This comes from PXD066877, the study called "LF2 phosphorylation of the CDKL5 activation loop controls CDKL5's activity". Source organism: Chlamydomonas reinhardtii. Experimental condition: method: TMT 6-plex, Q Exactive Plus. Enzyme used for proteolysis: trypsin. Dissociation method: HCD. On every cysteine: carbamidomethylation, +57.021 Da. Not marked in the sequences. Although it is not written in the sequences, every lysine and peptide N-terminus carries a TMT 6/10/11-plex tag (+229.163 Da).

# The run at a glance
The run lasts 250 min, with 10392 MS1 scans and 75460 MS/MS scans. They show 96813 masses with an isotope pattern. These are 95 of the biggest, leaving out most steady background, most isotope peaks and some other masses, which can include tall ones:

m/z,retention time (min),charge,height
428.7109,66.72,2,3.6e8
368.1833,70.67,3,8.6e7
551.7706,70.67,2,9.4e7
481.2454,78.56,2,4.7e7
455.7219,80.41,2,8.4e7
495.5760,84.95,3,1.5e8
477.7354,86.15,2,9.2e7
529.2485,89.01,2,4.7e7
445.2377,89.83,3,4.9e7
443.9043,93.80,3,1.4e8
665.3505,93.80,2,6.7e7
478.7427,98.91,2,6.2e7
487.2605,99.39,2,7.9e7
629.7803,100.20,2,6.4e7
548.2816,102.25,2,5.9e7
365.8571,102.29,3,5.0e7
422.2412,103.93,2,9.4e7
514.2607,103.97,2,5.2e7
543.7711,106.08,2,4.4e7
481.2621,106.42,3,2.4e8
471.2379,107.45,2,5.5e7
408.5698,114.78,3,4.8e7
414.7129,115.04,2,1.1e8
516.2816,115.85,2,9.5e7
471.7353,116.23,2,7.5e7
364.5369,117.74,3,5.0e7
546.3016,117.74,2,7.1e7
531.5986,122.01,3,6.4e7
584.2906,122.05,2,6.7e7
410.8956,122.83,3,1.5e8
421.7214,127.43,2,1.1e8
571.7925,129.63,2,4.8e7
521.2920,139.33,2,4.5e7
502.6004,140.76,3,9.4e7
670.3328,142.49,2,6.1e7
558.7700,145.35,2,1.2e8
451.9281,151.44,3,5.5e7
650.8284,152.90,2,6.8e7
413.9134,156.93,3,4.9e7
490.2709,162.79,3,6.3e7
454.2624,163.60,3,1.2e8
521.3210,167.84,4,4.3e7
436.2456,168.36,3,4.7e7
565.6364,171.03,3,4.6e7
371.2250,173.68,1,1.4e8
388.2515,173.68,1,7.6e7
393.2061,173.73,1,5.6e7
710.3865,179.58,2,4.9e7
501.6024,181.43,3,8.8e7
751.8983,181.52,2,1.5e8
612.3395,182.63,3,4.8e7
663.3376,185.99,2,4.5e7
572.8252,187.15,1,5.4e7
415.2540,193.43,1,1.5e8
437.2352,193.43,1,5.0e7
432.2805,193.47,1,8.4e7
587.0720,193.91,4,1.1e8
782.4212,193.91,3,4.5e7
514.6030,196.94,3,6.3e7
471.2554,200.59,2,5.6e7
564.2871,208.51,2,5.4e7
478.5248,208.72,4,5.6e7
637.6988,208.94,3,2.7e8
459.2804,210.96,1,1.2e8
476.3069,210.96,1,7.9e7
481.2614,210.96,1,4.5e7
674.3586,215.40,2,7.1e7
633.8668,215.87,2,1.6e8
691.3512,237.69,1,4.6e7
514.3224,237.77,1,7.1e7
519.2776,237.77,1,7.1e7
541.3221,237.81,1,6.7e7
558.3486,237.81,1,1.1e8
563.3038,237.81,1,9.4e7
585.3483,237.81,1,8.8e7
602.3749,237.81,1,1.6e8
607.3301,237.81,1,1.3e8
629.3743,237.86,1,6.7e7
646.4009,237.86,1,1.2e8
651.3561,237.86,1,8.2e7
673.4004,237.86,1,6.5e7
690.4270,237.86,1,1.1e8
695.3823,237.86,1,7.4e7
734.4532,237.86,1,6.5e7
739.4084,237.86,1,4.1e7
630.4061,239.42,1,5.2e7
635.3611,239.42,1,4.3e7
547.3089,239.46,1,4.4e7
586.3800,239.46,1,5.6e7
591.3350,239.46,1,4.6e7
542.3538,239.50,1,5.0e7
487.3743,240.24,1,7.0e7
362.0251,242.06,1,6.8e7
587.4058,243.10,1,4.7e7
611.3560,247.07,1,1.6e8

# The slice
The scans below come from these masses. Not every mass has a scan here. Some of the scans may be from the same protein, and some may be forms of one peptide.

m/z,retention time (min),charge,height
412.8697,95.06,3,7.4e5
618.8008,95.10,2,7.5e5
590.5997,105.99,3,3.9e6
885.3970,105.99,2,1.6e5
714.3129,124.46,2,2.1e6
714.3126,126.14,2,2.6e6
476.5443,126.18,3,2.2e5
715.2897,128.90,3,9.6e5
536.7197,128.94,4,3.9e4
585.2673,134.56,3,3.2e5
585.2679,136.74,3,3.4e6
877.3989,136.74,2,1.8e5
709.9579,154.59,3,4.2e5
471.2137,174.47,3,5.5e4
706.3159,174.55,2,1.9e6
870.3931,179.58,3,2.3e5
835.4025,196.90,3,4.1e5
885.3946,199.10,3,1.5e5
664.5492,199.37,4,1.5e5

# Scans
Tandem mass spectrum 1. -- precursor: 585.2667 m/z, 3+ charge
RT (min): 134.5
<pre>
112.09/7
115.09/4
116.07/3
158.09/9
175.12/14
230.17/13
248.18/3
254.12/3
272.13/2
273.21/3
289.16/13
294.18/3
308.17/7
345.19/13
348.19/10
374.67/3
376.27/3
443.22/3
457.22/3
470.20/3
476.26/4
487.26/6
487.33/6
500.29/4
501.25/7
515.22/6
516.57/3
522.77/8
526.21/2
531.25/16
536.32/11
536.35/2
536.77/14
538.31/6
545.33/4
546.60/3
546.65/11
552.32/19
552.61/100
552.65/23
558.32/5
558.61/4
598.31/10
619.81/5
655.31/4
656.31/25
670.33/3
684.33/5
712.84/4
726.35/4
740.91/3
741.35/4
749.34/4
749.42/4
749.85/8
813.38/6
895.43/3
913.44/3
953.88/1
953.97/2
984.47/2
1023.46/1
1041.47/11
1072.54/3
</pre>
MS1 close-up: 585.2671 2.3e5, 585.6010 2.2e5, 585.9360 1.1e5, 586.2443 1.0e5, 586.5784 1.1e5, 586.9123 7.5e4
Sequence: DNRPMSAAPS[Phospho]EGGR
Posterior probability: 99%
Next best: none in contention
Peak identities: 175.12 y_1; 289.16 y_3; 345.19 b_1; 308.17 b_3²⁺; 501.25 b_7²⁺; 1072.54 b_8; 536.77 b_8²⁺; 158.09 y_1-NH3; 272.13 y_3-NH3; 655.31 y_7-H3PO4; 726.35 y_8-H3PO4; 813.38 y_9-H3PO4; 1041.47 y_11-H3PO4; 656.31 y_13-H3PO4²⁺; 598.31 b_3-NH3; 348.19 b_4-NH3²⁺; 913.44 b_6-NH3; 457.22 b_6-NH3²⁺; 984.47 b_7-NH3; 619.81 b_10-H3PO4²⁺; 684.33 b_11-H3PO4²⁺; 712.84 b_12-H3PO4²⁺; 741.35 b_13-H3PO4²⁺; 552.61 precursor-H3PO4³⁺; 112.09 imm(R-NH3); 230.17 cleaved tag

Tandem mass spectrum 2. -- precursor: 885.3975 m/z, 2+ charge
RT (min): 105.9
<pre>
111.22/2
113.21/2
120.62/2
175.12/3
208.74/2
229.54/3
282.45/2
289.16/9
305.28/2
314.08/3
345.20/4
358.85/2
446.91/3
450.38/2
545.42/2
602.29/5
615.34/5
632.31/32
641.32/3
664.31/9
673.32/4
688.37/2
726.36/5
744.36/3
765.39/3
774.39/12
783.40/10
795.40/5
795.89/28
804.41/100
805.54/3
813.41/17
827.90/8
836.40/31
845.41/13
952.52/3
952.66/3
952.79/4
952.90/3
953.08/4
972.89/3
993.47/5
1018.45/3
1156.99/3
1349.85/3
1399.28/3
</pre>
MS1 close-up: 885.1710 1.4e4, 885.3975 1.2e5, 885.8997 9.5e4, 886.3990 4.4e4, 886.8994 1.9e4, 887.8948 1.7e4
Compared with scan 1, the neutral mass is about 16.00 Da heavier. Recurring here: scan 1's b_1, y_1 and y_3.
Sequence: DNRPM[Oxidation]S[Phospho]AAPSEGGR
Posterior probability: 99%
Next best: none in contention
Peak identities: 175.12 y_1; 289.16 y_3; 602.29 y_6; 673.32 y_7; 744.36 y_8; 345.20 b_1; 615.34 b_3; 726.36 y_8-H2O; 664.31 y_13-H3PO4²⁺; 836.40 precursor-H3PO4²⁺

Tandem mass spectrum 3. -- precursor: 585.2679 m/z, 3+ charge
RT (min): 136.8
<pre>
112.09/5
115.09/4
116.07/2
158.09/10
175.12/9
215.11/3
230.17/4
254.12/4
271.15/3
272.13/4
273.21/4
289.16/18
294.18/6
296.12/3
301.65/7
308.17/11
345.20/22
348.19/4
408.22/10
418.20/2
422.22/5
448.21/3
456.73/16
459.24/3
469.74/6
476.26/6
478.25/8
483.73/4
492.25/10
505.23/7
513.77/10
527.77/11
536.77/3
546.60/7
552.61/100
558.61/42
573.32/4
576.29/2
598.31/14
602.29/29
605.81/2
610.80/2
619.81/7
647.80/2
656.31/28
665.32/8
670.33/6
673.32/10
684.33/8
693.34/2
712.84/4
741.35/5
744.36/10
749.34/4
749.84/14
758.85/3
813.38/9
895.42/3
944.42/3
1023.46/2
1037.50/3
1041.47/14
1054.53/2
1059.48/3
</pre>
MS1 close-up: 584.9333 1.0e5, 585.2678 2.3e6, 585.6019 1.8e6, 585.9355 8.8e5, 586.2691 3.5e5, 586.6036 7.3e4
The same precursor as scan 1, but 2 min later. A modification may sit on another residue here, which would move the fragments between the two sites. Shared peaks include that scan's b_1, b_3²⁺, y_1 and y_3.
Sequence: DNRPMS[Phospho]AAPSEGGR
Posterior probability: 99%
Next best: none in contention
Peak identities: 175.12 y_1; 289.16 y_3; 418.20 y_4; 505.23 y_5; 602.29 y_6; 301.65 y_6²⁺; 673.32 y_7; 744.36 y_8; 345.20 b_1; 459.24 b_2; 308.17 b_3²⁺; 422.22 b_5²⁺; 158.09 y_1-NH3; 215.11 y_2-NH3; 271.15 y_3-H2O; 272.13 y_3-NH3; 813.38 y_9-H3PO4; 944.42 y_10-H3PO4; 1041.47 y_11-H3PO4; 656.31 y_13-H3PO4²⁺; 598.31 b_3-NH3; 348.19 b_4-NH3²⁺; 456.73 b_6-H3PO4²⁺; 492.25 b_7-H3PO4²⁺; 1054.53 b_8-H3PO4; 527.77 b_8-H3PO4²⁺; 576.29 b_9-H3PO4²⁺; 619.81 b_10-H3PO4²⁺; 684.33 b_11-H3PO4²⁺; 712.84 b_12-H3PO4²⁺; 741.35 b_13-H3PO4²⁺; 552.61 precursor-H3PO4³⁺; 112.09 imm(R-NH3); 230.17 cleaved tag

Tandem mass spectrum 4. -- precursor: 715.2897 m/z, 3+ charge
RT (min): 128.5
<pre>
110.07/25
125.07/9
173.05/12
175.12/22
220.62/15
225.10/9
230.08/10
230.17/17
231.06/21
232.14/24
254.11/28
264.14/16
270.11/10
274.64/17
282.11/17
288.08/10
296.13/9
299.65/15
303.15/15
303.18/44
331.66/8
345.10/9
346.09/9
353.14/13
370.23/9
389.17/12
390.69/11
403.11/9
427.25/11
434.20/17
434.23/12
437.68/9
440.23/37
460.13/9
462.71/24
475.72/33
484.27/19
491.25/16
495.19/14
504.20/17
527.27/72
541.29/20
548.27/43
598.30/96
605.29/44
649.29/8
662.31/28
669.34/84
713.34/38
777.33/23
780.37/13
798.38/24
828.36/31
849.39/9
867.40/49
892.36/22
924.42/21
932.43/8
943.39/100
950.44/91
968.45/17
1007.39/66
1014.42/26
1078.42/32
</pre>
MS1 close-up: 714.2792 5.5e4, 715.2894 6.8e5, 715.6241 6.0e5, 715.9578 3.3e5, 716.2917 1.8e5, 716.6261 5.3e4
Sequence: GM[Oxidation]GGGGDDDATS[Phospho]EAASHAGR
Posterior probability: 98%
Next best: none in contention
Peak identities: 175.12 y_1; 232.14 y_2; 303.18 y_3; 440.23 y_4; 220.62 y_4²⁺; 527.27 y_5; 264.14 y_5²⁺; 598.30 y_6; 299.65 y_6²⁺; 669.34 y_7; 798.38 y_8; 434.23 b_2; 491.25 b_3; 548.27 b_4; 605.29 b_5; 662.31 b_6; 777.33 b_7; 892.36 b_8; 1007.39 b_9; 1078.42 b_10; 780.37 y_8-H2O; 390.69 y_8-H2O²⁺; 867.40 y_9-H3PO4; 434.20 y_9-H3PO4²⁺; 968.45 y_10-H3PO4; 370.23 b_2-CH4SO; 427.25 b_3-CH4SO; 484.27 b_4-CH4SO; 541.29 b_5-CH4SO; 713.34 b_7-CH4SO; 828.36 b_8-CH4SO; 943.39 b_9-CH4SO; 1014.42 b_10-CH4SO; 173.05 internal GD; 225.10 internal SH; 230.08 internal GGD; 231.06 internal DD; 288.08 internal GDD; 296.13 internal ASH; 345.10 internal GGDD; 346.09 internal DDD; 403.11 internal GDDD; 110.07 imm(H); 230.17 cleaved tag

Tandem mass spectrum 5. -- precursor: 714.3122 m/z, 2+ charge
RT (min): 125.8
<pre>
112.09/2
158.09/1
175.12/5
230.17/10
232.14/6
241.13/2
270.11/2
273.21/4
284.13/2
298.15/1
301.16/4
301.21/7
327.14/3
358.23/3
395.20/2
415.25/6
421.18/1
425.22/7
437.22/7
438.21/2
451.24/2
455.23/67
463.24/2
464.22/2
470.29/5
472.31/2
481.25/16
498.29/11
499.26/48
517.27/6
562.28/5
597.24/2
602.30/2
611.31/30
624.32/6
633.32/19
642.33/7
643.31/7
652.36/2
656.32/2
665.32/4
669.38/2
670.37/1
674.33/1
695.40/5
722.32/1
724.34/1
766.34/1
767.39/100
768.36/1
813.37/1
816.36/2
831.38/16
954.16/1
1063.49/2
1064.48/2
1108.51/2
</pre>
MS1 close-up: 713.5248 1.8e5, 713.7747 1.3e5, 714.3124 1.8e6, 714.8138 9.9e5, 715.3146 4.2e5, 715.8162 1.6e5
Sequence: AGGM[Oxidation]PGDPTS[Phospho]GR
Posterior probability: 75%
Next best: AGGM[Oxidation]PGDPT[Phospho]SGR, 20%
Same sequence; the site is what is uncertain.
Peak identities (top candidate): 175.12 y_1; 232.14 y_2; 597.24 y_5; 301.21 b_1; 358.23 b_2; 415.25 b_3; 562.28 b_4; 831.38 b_7; 158.09 y_1-NH3; 301.16 y_3-H3PO4; 499.26 y_5-H3PO4; 768.36 y_8-H3PO4; 498.29 b_4-CH4SO; 652.36 b_6-CH4SO; 767.39 b_7-CH4SO; 813.37 b_7-H2O; 273.21 a_1; 665.32 precursor-H3PO4²⁺; 270.11 internal PGD; 112.09 imm(R-NH3); 230.17 cleaved tag

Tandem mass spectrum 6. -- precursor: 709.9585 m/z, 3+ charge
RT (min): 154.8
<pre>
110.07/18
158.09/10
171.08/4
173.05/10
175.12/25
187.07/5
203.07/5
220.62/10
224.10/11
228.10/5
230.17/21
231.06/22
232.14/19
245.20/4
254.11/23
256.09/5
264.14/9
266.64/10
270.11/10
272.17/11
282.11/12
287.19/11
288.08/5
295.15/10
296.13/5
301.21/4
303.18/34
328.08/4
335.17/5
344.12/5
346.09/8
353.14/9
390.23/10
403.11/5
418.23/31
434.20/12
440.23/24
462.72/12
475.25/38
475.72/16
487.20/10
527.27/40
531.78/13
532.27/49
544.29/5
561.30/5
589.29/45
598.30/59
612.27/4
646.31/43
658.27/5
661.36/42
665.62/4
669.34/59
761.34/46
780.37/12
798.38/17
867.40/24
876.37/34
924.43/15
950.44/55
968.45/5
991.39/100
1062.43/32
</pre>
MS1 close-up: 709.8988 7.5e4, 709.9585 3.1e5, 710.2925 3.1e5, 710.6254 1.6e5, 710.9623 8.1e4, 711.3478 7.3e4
Relative to scan 4, this peptide measures about 15.99 Da lighter. Recurring here: that scan's y_3, y_4, y_4²⁺, y_5, y_5²⁺, y_6, y_7 and y_8. Shifted by that mass: scan 4's b_2 to 418.23, b_3 to 475.25, b_4 to 532.27, b_5 to 589.29, b_6 to 646.31.
Sequence: GMGGGGDDDATS[Phospho]EAASHAGR
Posterior probability: 99%
Next best: none in contention
Peak identities: 175.12 y_1; 232.14 y_2; 303.18 y_3; 440.23 y_4; 220.62 y_4²⁺; 527.27 y_5; 264.14 y_5²⁺; 598.30 y_6; 669.34 y_7; 335.17 y_7²⁺; 798.38 y_8; 287.19 b_1; 418.23 b_2; 475.25 b_3; 532.27 b_4; 589.29 b_5; 646.31 b_6; 761.34 b_7; 876.37 b_8; 991.39 b_9; 1062.43 b_10; 158.09 y_1-NH3; 780.37 y_8-H2O; 867.40 y_9-H3PO4; 434.20 y_9-H3PO4²⁺; 968.45 y_10-H3PO4; 390.23 a_2; 561.30 a_5; 173.05 internal GD; 187.07 internal DA; 203.07 internal DD-CO; 231.06 internal DD; 288.08 internal GDD; 296.13 internal ASH; 346.09 internal DDD; 403.11 internal GDDD; 110.07 imm(H); 230.17 cleaved tag

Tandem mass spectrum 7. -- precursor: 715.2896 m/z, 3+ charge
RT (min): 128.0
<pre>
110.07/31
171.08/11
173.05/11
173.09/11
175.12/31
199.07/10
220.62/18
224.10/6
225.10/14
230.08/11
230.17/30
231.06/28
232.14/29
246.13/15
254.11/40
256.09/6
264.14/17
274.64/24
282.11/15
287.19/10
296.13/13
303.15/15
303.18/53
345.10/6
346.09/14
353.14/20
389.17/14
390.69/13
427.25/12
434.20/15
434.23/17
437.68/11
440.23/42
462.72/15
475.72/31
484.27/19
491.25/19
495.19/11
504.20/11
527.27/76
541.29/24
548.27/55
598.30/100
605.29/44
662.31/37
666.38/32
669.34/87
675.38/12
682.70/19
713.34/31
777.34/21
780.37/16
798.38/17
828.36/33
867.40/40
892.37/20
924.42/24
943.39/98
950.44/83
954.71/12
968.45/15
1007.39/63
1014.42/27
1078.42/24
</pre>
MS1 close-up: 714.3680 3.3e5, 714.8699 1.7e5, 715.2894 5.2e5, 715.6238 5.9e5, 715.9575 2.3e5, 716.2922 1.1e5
Same precursor as scan 4. The peaks in common include scan 4's y_3, y_4, y_4²⁺, y_5, y_5²⁺, y_6, y_7 and y_8.
Sequence: GM[Oxidation]GGGGDDDATS[Phospho]EAASHAGR
Posterior probability: 99%
Next best: none in contention
Peak identities: 175.12 y_1; 232.14 y_2; 303.18 y_3; 440.23 y_4; 220.62 y_4²⁺; 527.27 y_5; 264.14 y_5²⁺; 598.30 y_6; 669.34 y_7; 798.38 y_8; 287.19 b_1; 434.23 b_2; 491.25 b_3; 548.27 b_4; 605.29 b_5; 662.31 b_6; 777.34 b_7; 892.37 b_8; 1007.39 b_9; 1078.42 b_10; 780.37 y_8-H2O; 390.69 y_8-H2O²⁺; 867.40 y_9-H3PO4; 434.20 y_9-H3PO4²⁺; 968.45 y_10-H3PO4; 427.25 b_3-CH4SO; 484.27 b_4-CH4SO; 541.29 b_5-CH4SO; 713.34 b_7-CH4SO; 828.36 b_8-CH4SO; 943.39 b_9-CH4SO; 1014.42 b_10-CH4SO; 173.05 internal GD; 173.09 internal AT; 225.10 internal SH; 230.08 internal GGD; 231.06 internal DD; 296.13 internal ASH; 345.10 internal GGDD; 346.09 internal DDD; 110.07 imm(H); 230.17 cleaved tag

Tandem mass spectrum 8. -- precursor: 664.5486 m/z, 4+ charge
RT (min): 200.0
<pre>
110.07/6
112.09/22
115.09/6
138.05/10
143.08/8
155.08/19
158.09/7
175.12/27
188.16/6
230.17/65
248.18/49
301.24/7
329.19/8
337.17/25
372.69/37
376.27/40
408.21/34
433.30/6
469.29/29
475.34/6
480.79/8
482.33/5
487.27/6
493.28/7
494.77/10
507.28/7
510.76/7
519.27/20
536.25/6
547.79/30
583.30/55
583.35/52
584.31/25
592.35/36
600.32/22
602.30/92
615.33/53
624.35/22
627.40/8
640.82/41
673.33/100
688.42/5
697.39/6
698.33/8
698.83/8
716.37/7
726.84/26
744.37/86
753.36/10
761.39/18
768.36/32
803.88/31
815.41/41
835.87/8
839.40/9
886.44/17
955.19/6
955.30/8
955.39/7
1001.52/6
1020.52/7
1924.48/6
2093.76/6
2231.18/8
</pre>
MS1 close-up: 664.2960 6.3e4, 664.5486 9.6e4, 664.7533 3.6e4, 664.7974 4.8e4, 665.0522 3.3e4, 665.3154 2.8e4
Sequence: GAEDAAAAAM[Oxidation]GDDAGPGIES[Phospho]SRGPR isolated at M+1
Posterior probability: 60%
Next best: GAEDAAAAAM[Oxidation]GDDAGPGIESS[Phospho]RGPR isolated at M+1, 35%
Same sequence; the site is what is uncertain.
Peak identities (top candidate): 175.12 y_1; 329.19 y_3; 487.27 b_3; 602.30 b_4; 673.33 b_5; 744.37 b_6; 815.41 b_7; 886.44 b_8; 158.09 y_1-NH3; 519.27 y_10-H3PO4²⁺; 547.79 y_11-H3PO4²⁺; 583.30 y_12-H3PO4²⁺; 640.82 y_13-H3PO4²⁺; 698.33 y_14-H3PO4²⁺; 726.84 y_15-H3PO4²⁺; 835.87 y_17-H3PO4²⁺; 716.37 a_6; 115.09 internal AA-CO; 143.08 internal AA; 155.08 internal GP; 112.09 imm(R-NH3); 230.17 cleaved tag; 698.83 y_14-H3PO4²⁺ isotope

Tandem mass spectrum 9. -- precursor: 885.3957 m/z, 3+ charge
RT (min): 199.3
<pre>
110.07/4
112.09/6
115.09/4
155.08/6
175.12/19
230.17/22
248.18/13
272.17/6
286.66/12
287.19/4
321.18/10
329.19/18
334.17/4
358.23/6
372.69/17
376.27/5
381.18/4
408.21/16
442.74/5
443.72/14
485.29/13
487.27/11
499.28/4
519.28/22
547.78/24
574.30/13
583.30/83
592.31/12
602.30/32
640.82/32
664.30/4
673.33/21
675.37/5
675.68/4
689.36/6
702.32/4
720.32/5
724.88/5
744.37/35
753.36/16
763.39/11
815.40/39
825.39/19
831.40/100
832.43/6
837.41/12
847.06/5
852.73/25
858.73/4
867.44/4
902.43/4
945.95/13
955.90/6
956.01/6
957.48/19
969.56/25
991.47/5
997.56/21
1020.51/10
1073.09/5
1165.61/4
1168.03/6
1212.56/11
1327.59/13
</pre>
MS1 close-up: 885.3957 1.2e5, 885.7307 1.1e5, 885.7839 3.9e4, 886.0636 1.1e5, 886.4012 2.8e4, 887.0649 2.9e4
Sequence: GAEDAAAAAM[Oxidation]GDDAGPGIES[Phospho]SRGPR
Posterior probability: 70%
Next best: GAEDAAAAAM[Oxidation]GDDAGPGIESS[Phospho]RGPR, 30%
Same sequence; the site is what is uncertain.
Peak identities (top candidate): 175.12 y_1; 272.17 y_2; 329.19 y_3; 286.66 y_5²⁺; 955.90 y_19²⁺; 287.19 b_1; 358.23 b_2; 487.27 b_3; 602.30 b_4; 673.33 b_5; 744.37 b_6; 815.40 b_7; 957.48 b_9; 321.18 y_6-H3PO4²⁺; 519.28 y_10-H3PO4²⁺; 547.78 y_11-H3PO4²⁺; 1165.61 y_12-H3PO4; 583.30 y_12-H3PO4²⁺; 640.82 y_13-H3PO4²⁺; 1212.56 b_12-CH4SO; 574.30 a_4; 852.73 precursor-H3PO4³⁺; 1327.59 precursor²⁺; 155.08 internal GP; 112.09 imm(R-NH3); 230.17 cleaved tag

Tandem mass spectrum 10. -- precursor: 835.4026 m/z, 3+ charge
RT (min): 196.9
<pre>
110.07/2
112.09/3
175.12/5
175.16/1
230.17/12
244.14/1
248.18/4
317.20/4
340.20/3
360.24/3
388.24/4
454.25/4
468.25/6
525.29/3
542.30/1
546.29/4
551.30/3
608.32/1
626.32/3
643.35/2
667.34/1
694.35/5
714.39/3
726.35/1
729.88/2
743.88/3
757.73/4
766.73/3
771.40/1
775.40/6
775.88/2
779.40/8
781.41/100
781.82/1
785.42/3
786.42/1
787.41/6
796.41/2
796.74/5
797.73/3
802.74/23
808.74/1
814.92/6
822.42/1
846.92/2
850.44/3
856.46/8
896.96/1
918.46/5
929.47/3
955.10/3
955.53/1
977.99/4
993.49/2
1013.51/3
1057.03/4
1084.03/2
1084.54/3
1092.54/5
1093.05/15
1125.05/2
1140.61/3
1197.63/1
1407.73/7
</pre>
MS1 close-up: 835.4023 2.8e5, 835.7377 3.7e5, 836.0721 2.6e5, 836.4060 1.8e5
Sequence: SAYGGNRPSM[Oxidation]ANVAAATGQLS[Phospho]R
Posterior probability: 95%
Next best: none in contention
Peak identities: 175.12 y_1; 317.20 b_1; 388.24 b_2; 551.30 b_3; 608.32 b_4; 468.25 b_7²⁺; 726.35 b_12²⁺; 775.88 b_13²⁺; 846.92 b_15²⁺; 244.14 y_2-H3PO4; 542.30 y_5-H3PO4; 643.35 y_6-H3PO4; 714.39 y_7-H3PO4; 785.42 y_8-H3PO4; 856.46 y_9-H3PO4; 955.53 y_10-H3PO4; 1140.61 y_12-H3PO4; 918.46 b_7-NH3; 360.24 a_2; 802.74 precursor-H3PO4³⁺; 112.09 imm(R-NH3); 230.17 cleaved tag

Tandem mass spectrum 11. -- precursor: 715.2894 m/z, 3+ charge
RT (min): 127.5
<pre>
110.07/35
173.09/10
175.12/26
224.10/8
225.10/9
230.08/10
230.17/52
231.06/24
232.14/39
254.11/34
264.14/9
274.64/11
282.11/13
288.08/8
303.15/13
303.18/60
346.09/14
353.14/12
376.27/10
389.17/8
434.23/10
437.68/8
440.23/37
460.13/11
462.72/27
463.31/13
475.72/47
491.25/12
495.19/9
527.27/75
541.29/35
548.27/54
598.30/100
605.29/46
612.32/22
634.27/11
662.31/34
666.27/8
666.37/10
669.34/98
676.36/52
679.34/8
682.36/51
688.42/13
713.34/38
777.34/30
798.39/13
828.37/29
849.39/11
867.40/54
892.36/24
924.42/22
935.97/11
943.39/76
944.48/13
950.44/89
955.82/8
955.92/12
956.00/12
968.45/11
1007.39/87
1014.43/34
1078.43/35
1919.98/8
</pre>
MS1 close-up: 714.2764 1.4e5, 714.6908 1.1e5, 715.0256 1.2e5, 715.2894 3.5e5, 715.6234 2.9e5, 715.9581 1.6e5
The same precursor as scan 7. Recurring here: scan 7's y_2, y_3, y_4, y_5, y_5²⁺, y_6, y_7 and y_8.
Sequence: GM[Oxidation]GGGGDDDATS[Phospho]EAASHAGR
Posterior probability: 95%
Next best: none in contention
Peak identities: 175.12 y_1; 232.14 y_2; 303.18 y_3; 440.23 y_4; 527.27 y_5; 264.14 y_5²⁺; 598.30 y_6; 669.34 y_7; 798.39 y_8; 434.23 b_2; 491.25 b_3; 548.27 b_4; 605.29 b_5; 662.31 b_6; 777.34 b_7; 892.36 b_8; 1007.39 b_9; 1078.43 b_10; 867.40 y_9-H3PO4; 968.45 y_10-H3PO4; 541.29 b_5-CH4SO; 713.34 b_7-CH4SO; 828.37 b_8-CH4SO; 943.39 b_9-CH4SO; 1014.43 b_10-CH4SO; 173.09 internal AT; 225.10 internal SH; 230.08 internal GGD; 231.06 internal DD; 288.08 internal GDD; 346.09 internal DDD; 110.07 imm(H); 230.17 cleaved tag

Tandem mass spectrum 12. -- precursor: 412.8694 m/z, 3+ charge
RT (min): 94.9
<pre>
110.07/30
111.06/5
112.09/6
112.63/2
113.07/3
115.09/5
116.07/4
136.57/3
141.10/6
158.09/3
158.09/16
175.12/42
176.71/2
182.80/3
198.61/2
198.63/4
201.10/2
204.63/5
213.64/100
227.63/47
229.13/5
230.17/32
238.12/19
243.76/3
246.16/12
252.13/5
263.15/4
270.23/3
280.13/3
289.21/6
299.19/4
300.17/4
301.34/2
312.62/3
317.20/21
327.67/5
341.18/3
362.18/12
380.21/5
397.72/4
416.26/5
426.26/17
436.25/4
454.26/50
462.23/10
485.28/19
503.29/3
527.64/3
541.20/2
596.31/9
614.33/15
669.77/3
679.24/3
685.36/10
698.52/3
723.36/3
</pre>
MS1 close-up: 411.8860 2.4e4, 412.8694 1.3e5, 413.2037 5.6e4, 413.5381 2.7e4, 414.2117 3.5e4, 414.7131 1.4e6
Sequence: SHAES[Phospho]VAAR
Posterior probability: 99%
Next best: none in contention
Peak identities: 175.12 y_1; 246.16 y_2; 416.26 y_4; 317.20 b_1; 454.26 b_2; 227.63 b_2²⁺; 263.15 b_3²⁺; 327.67 b_4²⁺; 158.09 y_1-NH3; 229.13 y_2-NH3; 300.17 y_3-NH3; 485.28 y_5-H3PO4; 614.33 y_6-H3PO4; 685.36 y_7-H3PO4; 436.25 b_2-H2O; 723.36 b_5-H3PO4; 362.18 b_5-H3PO4²⁺; 289.21 a_1; 426.26 a_2; 380.21 precursor-H3PO4³⁺; 110.07 imm(H); 112.09 imm(R-NH3); 230.17 cleaved tag

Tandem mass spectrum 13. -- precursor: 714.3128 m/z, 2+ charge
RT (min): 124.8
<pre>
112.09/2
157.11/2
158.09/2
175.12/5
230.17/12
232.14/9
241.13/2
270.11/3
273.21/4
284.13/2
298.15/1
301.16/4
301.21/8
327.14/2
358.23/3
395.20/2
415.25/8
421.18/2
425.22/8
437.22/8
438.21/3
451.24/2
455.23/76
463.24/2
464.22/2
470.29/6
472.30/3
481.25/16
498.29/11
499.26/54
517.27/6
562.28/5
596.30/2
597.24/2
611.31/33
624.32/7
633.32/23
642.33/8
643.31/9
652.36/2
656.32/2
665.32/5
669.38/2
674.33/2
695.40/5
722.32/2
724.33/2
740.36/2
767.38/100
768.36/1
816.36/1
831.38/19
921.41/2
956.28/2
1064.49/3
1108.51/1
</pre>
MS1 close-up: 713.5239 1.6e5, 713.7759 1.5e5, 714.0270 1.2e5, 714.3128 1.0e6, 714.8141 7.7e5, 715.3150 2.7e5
Sequence: AGGM[Oxidation]PGDPTS[Phospho]GR
Posterior probability: 80%
Next best: AGGM[Oxidation]PGDPT[Phospho]SGR, 20%
Same sequence; the site is what is uncertain.
Peak identities (top candidate): 175.12 y_1; 232.14 y_2; 597.24 y_5; 301.21 b_1; 358.23 b_2; 415.25 b_3; 562.28 b_4; 831.38 b_7; 157.11 y_1-H2O; 158.09 y_1-NH3; 301.16 y_3-H3PO4; 499.26 y_5-H3PO4; 768.36 y_8-H3PO4; 498.29 b_4-CH4SO; 652.36 b_6-CH4SO; 767.38 b_7-CH4SO; 273.21 a_1; 665.32 precursor-H3PO4²⁺; 270.11 internal PGD; 112.09 imm(R-NH3); 230.17 cleaved tag

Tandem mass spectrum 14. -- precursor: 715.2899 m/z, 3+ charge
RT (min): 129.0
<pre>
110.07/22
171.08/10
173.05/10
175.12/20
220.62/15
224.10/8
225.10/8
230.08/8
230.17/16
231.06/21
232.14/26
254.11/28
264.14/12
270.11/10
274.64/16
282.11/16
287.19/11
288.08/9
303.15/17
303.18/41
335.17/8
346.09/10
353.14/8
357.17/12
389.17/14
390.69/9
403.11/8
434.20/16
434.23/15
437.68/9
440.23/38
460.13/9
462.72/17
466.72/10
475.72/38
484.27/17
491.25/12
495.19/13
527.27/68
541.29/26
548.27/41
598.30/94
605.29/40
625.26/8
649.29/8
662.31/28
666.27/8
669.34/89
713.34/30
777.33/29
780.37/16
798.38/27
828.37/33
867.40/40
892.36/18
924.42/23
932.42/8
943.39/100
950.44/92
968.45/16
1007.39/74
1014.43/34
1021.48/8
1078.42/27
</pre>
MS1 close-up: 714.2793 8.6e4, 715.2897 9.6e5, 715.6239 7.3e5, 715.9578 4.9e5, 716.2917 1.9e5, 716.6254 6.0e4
The same precursor as scan 4. Shared peaks include scan 4's y_3, y_4, y_4²⁺, y_5, y_5²⁺, y_6, y_7 and y_8.
Sequence: GM[Oxidation]GGGGDDDATS[Phospho]EAASHAGR
Posterior probability: 99%
Next best: none in contention
Peak identities: 175.12 y_1; 232.14 y_2; 303.18 y_3; 440.23 y_4; 220.62 y_4²⁺; 527.27 y_5; 264.14 y_5²⁺; 598.30 y_6; 669.34 y_7; 335.17 y_7²⁺; 798.38 y_8; 287.19 b_1; 491.25 b_3; 548.27 b_4; 605.29 b_5; 662.31 b_6; 777.33 b_7; 892.36 b_8; 1007.39 b_9; 1078.42 b_10; 780.37 y_8-H2O; 390.69 y_8-H2O²⁺; 867.40 y_9-H3PO4; 434.20 y_9-H3PO4²⁺; 968.45 y_10-H3PO4; 484.27 b_4-CH4SO; 541.29 b_5-CH4SO; 713.34 b_7-CH4SO; 828.37 b_8-CH4SO; 943.39 b_9-CH4SO; 1014.43 b_10-CH4SO; 173.05 internal GD; 225.10 internal SH; 230.08 internal GGD; 231.06 internal DD; 288.08 internal GDD; 346.09 internal DDD; 403.11 internal GDDD; 110.07 imm(H); 230.17 cleaved tag

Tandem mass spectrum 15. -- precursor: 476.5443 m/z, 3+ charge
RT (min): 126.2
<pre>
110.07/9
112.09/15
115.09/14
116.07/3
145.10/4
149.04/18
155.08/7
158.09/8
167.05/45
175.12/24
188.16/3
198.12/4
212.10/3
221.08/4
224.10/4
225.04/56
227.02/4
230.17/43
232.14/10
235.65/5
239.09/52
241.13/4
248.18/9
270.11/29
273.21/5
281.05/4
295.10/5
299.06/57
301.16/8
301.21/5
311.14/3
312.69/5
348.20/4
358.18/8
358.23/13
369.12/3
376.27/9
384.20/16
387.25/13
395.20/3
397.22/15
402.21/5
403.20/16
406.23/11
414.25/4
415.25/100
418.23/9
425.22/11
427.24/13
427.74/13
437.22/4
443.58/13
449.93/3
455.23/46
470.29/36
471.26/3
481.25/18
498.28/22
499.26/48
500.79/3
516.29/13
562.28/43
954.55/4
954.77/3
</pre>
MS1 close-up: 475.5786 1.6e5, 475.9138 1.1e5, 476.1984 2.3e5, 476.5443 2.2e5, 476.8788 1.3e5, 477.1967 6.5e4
Sequence: AGGM[Oxidation]PGDPTS[Phospho]GR
Posterior probability: 70%
Next best: AGGM[Oxidation]PGDPT[Phospho]SGR, 25%
Same sequence; the site is what is uncertain.
Peak identities (top candidate): 175.12 y_1; 232.14 y_2; 301.21 b_1; 358.23 b_2; 415.25 b_3; 562.28 b_4; 158.09 y_1-NH3; 301.16 y_3-H3PO4; 402.21 y_4-H3PO4; 499.26 y_5-H3PO4; 498.28 b_4-CH4SO; 273.21 a_1; 387.25 a_3; 270.11 internal PGD; 112.09 imm(R-NH3); 230.17 cleaved tag

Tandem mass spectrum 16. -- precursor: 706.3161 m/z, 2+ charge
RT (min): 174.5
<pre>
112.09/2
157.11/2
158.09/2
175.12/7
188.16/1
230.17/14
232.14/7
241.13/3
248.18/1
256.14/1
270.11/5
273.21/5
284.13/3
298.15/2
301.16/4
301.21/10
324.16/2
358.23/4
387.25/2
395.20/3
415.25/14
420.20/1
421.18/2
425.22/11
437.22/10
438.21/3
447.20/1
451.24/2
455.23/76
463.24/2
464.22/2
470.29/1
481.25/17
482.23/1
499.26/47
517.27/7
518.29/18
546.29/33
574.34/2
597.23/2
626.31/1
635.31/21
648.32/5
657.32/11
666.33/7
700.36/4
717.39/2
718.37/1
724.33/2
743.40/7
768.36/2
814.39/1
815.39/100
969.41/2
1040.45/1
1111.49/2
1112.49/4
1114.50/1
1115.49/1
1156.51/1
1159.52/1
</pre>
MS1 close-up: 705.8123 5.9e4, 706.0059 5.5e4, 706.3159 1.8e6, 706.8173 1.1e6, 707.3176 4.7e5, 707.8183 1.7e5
Sequence: AGGMPGDPTS[Phospho]GR
Posterior probability: 90%
Next best: AGGMPGDPT[Phospho]SGR, 10%
Same sequence; the site is what is uncertain.
Peak identities (top candidate): 175.12 y_1; 232.14 y_2; 597.23 y_5; 301.21 b_1; 358.23 b_2; 415.25 b_3; 546.29 b_4; 700.36 b_6; 815.39 b_7; 157.11 y_1-H2O; 158.09 y_1-NH3; 301.16 y_3-H3PO4; 499.26 y_5-H3PO4; 768.36 y_8-H3PO4; 273.21 a_1; 387.25 a_3; 518.29 a_4; 657.32 precursor-H3PO4²⁺; 270.11 internal PGD; 112.09 imm(R-NH3); 230.17 cleaved tag

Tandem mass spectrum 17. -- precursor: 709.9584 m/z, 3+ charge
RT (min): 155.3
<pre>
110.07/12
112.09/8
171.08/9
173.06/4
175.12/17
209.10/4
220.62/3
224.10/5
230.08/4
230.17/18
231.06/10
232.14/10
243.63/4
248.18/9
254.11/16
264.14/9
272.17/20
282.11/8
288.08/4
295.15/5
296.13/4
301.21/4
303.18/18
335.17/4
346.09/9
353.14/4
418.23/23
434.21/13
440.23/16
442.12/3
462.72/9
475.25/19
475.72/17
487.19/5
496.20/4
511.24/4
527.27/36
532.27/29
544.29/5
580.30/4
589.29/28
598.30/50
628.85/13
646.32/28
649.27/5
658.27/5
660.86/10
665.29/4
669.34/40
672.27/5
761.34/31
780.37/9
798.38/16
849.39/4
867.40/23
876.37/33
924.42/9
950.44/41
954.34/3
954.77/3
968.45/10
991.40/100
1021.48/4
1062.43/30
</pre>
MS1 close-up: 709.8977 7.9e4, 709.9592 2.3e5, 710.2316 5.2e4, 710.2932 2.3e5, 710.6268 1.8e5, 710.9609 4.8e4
Same precursor as scan 6. Shared peaks include scan 6's y_4, y_4²⁺, y_5, y_5²⁺, y_6, y_7, y_7²⁺ and y_8.
Sequence: GMGGGGDDDATS[Phospho]EAASHAGR
Posterior probability: 99%
Next best: none in contention
Peak identities: 175.12 y_1; 232.14 y_2; 303.18 y_3; 440.23 y_4; 220.62 y_4²⁺; 527.27 y_5; 264.14 y_5²⁺; 598.30 y_6; 669.34 y_7; 335.17 y_7²⁺; 798.38 y_8; 418.23 b_2; 475.25 b_3; 532.27 b_4; 589.29 b_5; 646.32 b_6; 761.34 b_7; 876.37 b_8; 991.40 b_9; 1062.43 b_10; 580.30 y_6-H2O; 780.37 y_8-H2O; 867.40 y_9-H3PO4; 434.21 y_9-H3PO4²⁺; 968.45 y_10-H3PO4; 173.06 internal GD; 209.10 internal HA; 230.08 internal GGD; 231.06 internal DD; 288.08 internal GDD; 296.13 internal ASH; 346.09 internal DDD; 110.07 imm(H); 112.09 imm(R-NH3); 230.17 cleaved tag

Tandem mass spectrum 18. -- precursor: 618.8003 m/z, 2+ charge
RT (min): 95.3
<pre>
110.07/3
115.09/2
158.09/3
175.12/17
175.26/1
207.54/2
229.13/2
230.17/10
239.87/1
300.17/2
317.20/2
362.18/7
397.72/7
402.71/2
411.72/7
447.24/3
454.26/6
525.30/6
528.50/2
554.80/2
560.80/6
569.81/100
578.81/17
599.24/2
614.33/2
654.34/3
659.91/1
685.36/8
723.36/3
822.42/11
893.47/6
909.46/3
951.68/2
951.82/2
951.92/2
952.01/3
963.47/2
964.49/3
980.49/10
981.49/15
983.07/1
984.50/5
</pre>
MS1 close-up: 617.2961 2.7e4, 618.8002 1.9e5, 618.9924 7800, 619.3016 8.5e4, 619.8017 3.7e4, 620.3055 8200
The same neutral mass as scan 12, at another charge and at about the same time. The peaks in common include that scan's b_1, b_2 and y_1.
Sequence: SHAES[Phospho]VAAR
Posterior probability: 99%
Next best: none in contention
Peak identities: 175.12 y_1; 317.20 b_1; 454.26 b_2; 525.30 b_3; 654.34 b_4; 158.09 y_1-NH3; 229.13 y_2-NH3; 300.17 y_3-NH3; 614.33 y_6-H3PO4; 685.36 y_7-H3PO4; 723.36 b_5-H3PO4; 362.18 b_5-H3PO4²⁺; 822.42 b_6-H3PO4; 411.72 b_6-H3PO4²⁺; 893.47 b_7-H3PO4; 447.24 b_7-H3PO4²⁺; 569.81 precursor-H3PO4²⁺; 110.07 imm(H); 230.17 cleaved tag

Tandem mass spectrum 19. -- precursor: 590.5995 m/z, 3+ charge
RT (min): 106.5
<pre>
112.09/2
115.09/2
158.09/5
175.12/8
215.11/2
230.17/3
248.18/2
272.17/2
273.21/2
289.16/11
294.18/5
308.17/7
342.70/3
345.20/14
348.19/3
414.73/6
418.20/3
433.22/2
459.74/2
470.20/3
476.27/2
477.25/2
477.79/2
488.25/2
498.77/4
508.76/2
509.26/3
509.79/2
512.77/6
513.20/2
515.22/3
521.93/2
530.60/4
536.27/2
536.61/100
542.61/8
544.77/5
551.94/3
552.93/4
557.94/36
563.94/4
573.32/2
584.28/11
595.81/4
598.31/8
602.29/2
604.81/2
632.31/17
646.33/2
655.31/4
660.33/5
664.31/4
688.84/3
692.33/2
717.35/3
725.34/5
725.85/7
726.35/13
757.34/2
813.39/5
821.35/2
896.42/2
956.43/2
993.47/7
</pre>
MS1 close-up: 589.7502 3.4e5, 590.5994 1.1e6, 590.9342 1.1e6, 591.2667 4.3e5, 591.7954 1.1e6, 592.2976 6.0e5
The same neutral mass as scan 2, in a different charge state. A modification may sit on another residue here, which would move the fragments between the two sites. The peaks in common include scan 2's b_1, y_1 and y_3.
Sequence: DNRPM[Oxidation]SAAPS[Phospho]EGGR
Posterior probability: 99%
Next best: none in contention
Peak identities: 175.12 y_1; 289.16 y_3; 418.20 y_4; 345.20 b_1; 308.17 b_3²⁺; 544.77 b_8²⁺; 158.09 y_1-NH3; 215.11 y_2-NH3; 584.28 y_6-H3PO4; 655.31 y_7-H3PO4; 726.35 y_8-H3PO4; 813.39 y_9-H3PO4; 664.31 y_13-H3PO4²⁺; 598.31 b_3-NH3; 348.19 b_4-NH3²⁺; 692.33 b_11-H3PO4²⁺; 557.94 precursor-H3PO4³⁺; 112.09 imm(R-NH3); 230.17 cleaved tag

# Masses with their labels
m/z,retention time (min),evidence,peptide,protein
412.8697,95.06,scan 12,SHAES[Phospho]VAAR,BOP5
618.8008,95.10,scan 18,SHAES[Phospho]VAAR,BOP5
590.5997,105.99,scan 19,DNRPM[Oxidation]SAAPS[Phospho]EGGR,BOP5
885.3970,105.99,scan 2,DNRPM[Oxidation]S[Phospho]AAPSEGGR,BOP5
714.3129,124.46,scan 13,AGGM[Oxidation]PGDPTS[Phospho]GR (site uncertain),BOP5
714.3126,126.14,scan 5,AGGM[Oxidation]PGDPTS[Phospho]GR (site uncertain),BOP5
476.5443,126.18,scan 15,AGGM[Oxidation]PGDPTS[Phospho]GR (site uncertain),BOP5
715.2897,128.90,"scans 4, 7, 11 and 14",GM[Oxidation]GGGGDDDATS[Phospho]EAASHAGR,BOP5
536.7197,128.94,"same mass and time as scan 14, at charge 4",GM[Oxidation]GGGGDDDATS[Phospho]EAASHAGR,BOP5
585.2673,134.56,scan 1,DNRPMSAAPS[Phospho]EGGR,BOP5
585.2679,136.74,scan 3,DNRPMS[Phospho]AAPSEGGR,BOP5
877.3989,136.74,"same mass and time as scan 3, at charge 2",DNRPMS[Phospho]AAPSEGGR,BOP5
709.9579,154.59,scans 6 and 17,GMGGGGDDDATS[Phospho]EAASHAGR,BOP5
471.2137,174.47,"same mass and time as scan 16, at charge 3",AGGMPGDPTS[Phospho]GR (site uncertain),BOP5
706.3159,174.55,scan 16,AGGMPGDPTS[Phospho]GR (site uncertain),BOP5
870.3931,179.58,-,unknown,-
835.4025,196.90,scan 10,SAYGGNRPSM[Oxidation]ANVAAATGQLS[Phospho]R,BOP5
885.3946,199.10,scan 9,GAEDAAAAAM[Oxidation]GDDAGPGIES[Phospho]SRGPR (site uncertain),BOP5
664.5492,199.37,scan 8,GAEDAAAAAM[Oxidation]GDDAGPGIES[Phospho]SRGPR isolated at M+1 (site uncertain),BOP5

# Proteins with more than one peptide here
- Scans 1, 2, 3, 4, 5, 6, 7, 8, 9, 10, 11, 12, 13, 14, 15, 16, 17, 18 and 19: 6 peptides of Dynein axonemal intermediate chain 4 (BOP5, Q5XPS1). These scans cover residues 161-185, 338-349 and 464-528 of its 1057 residues.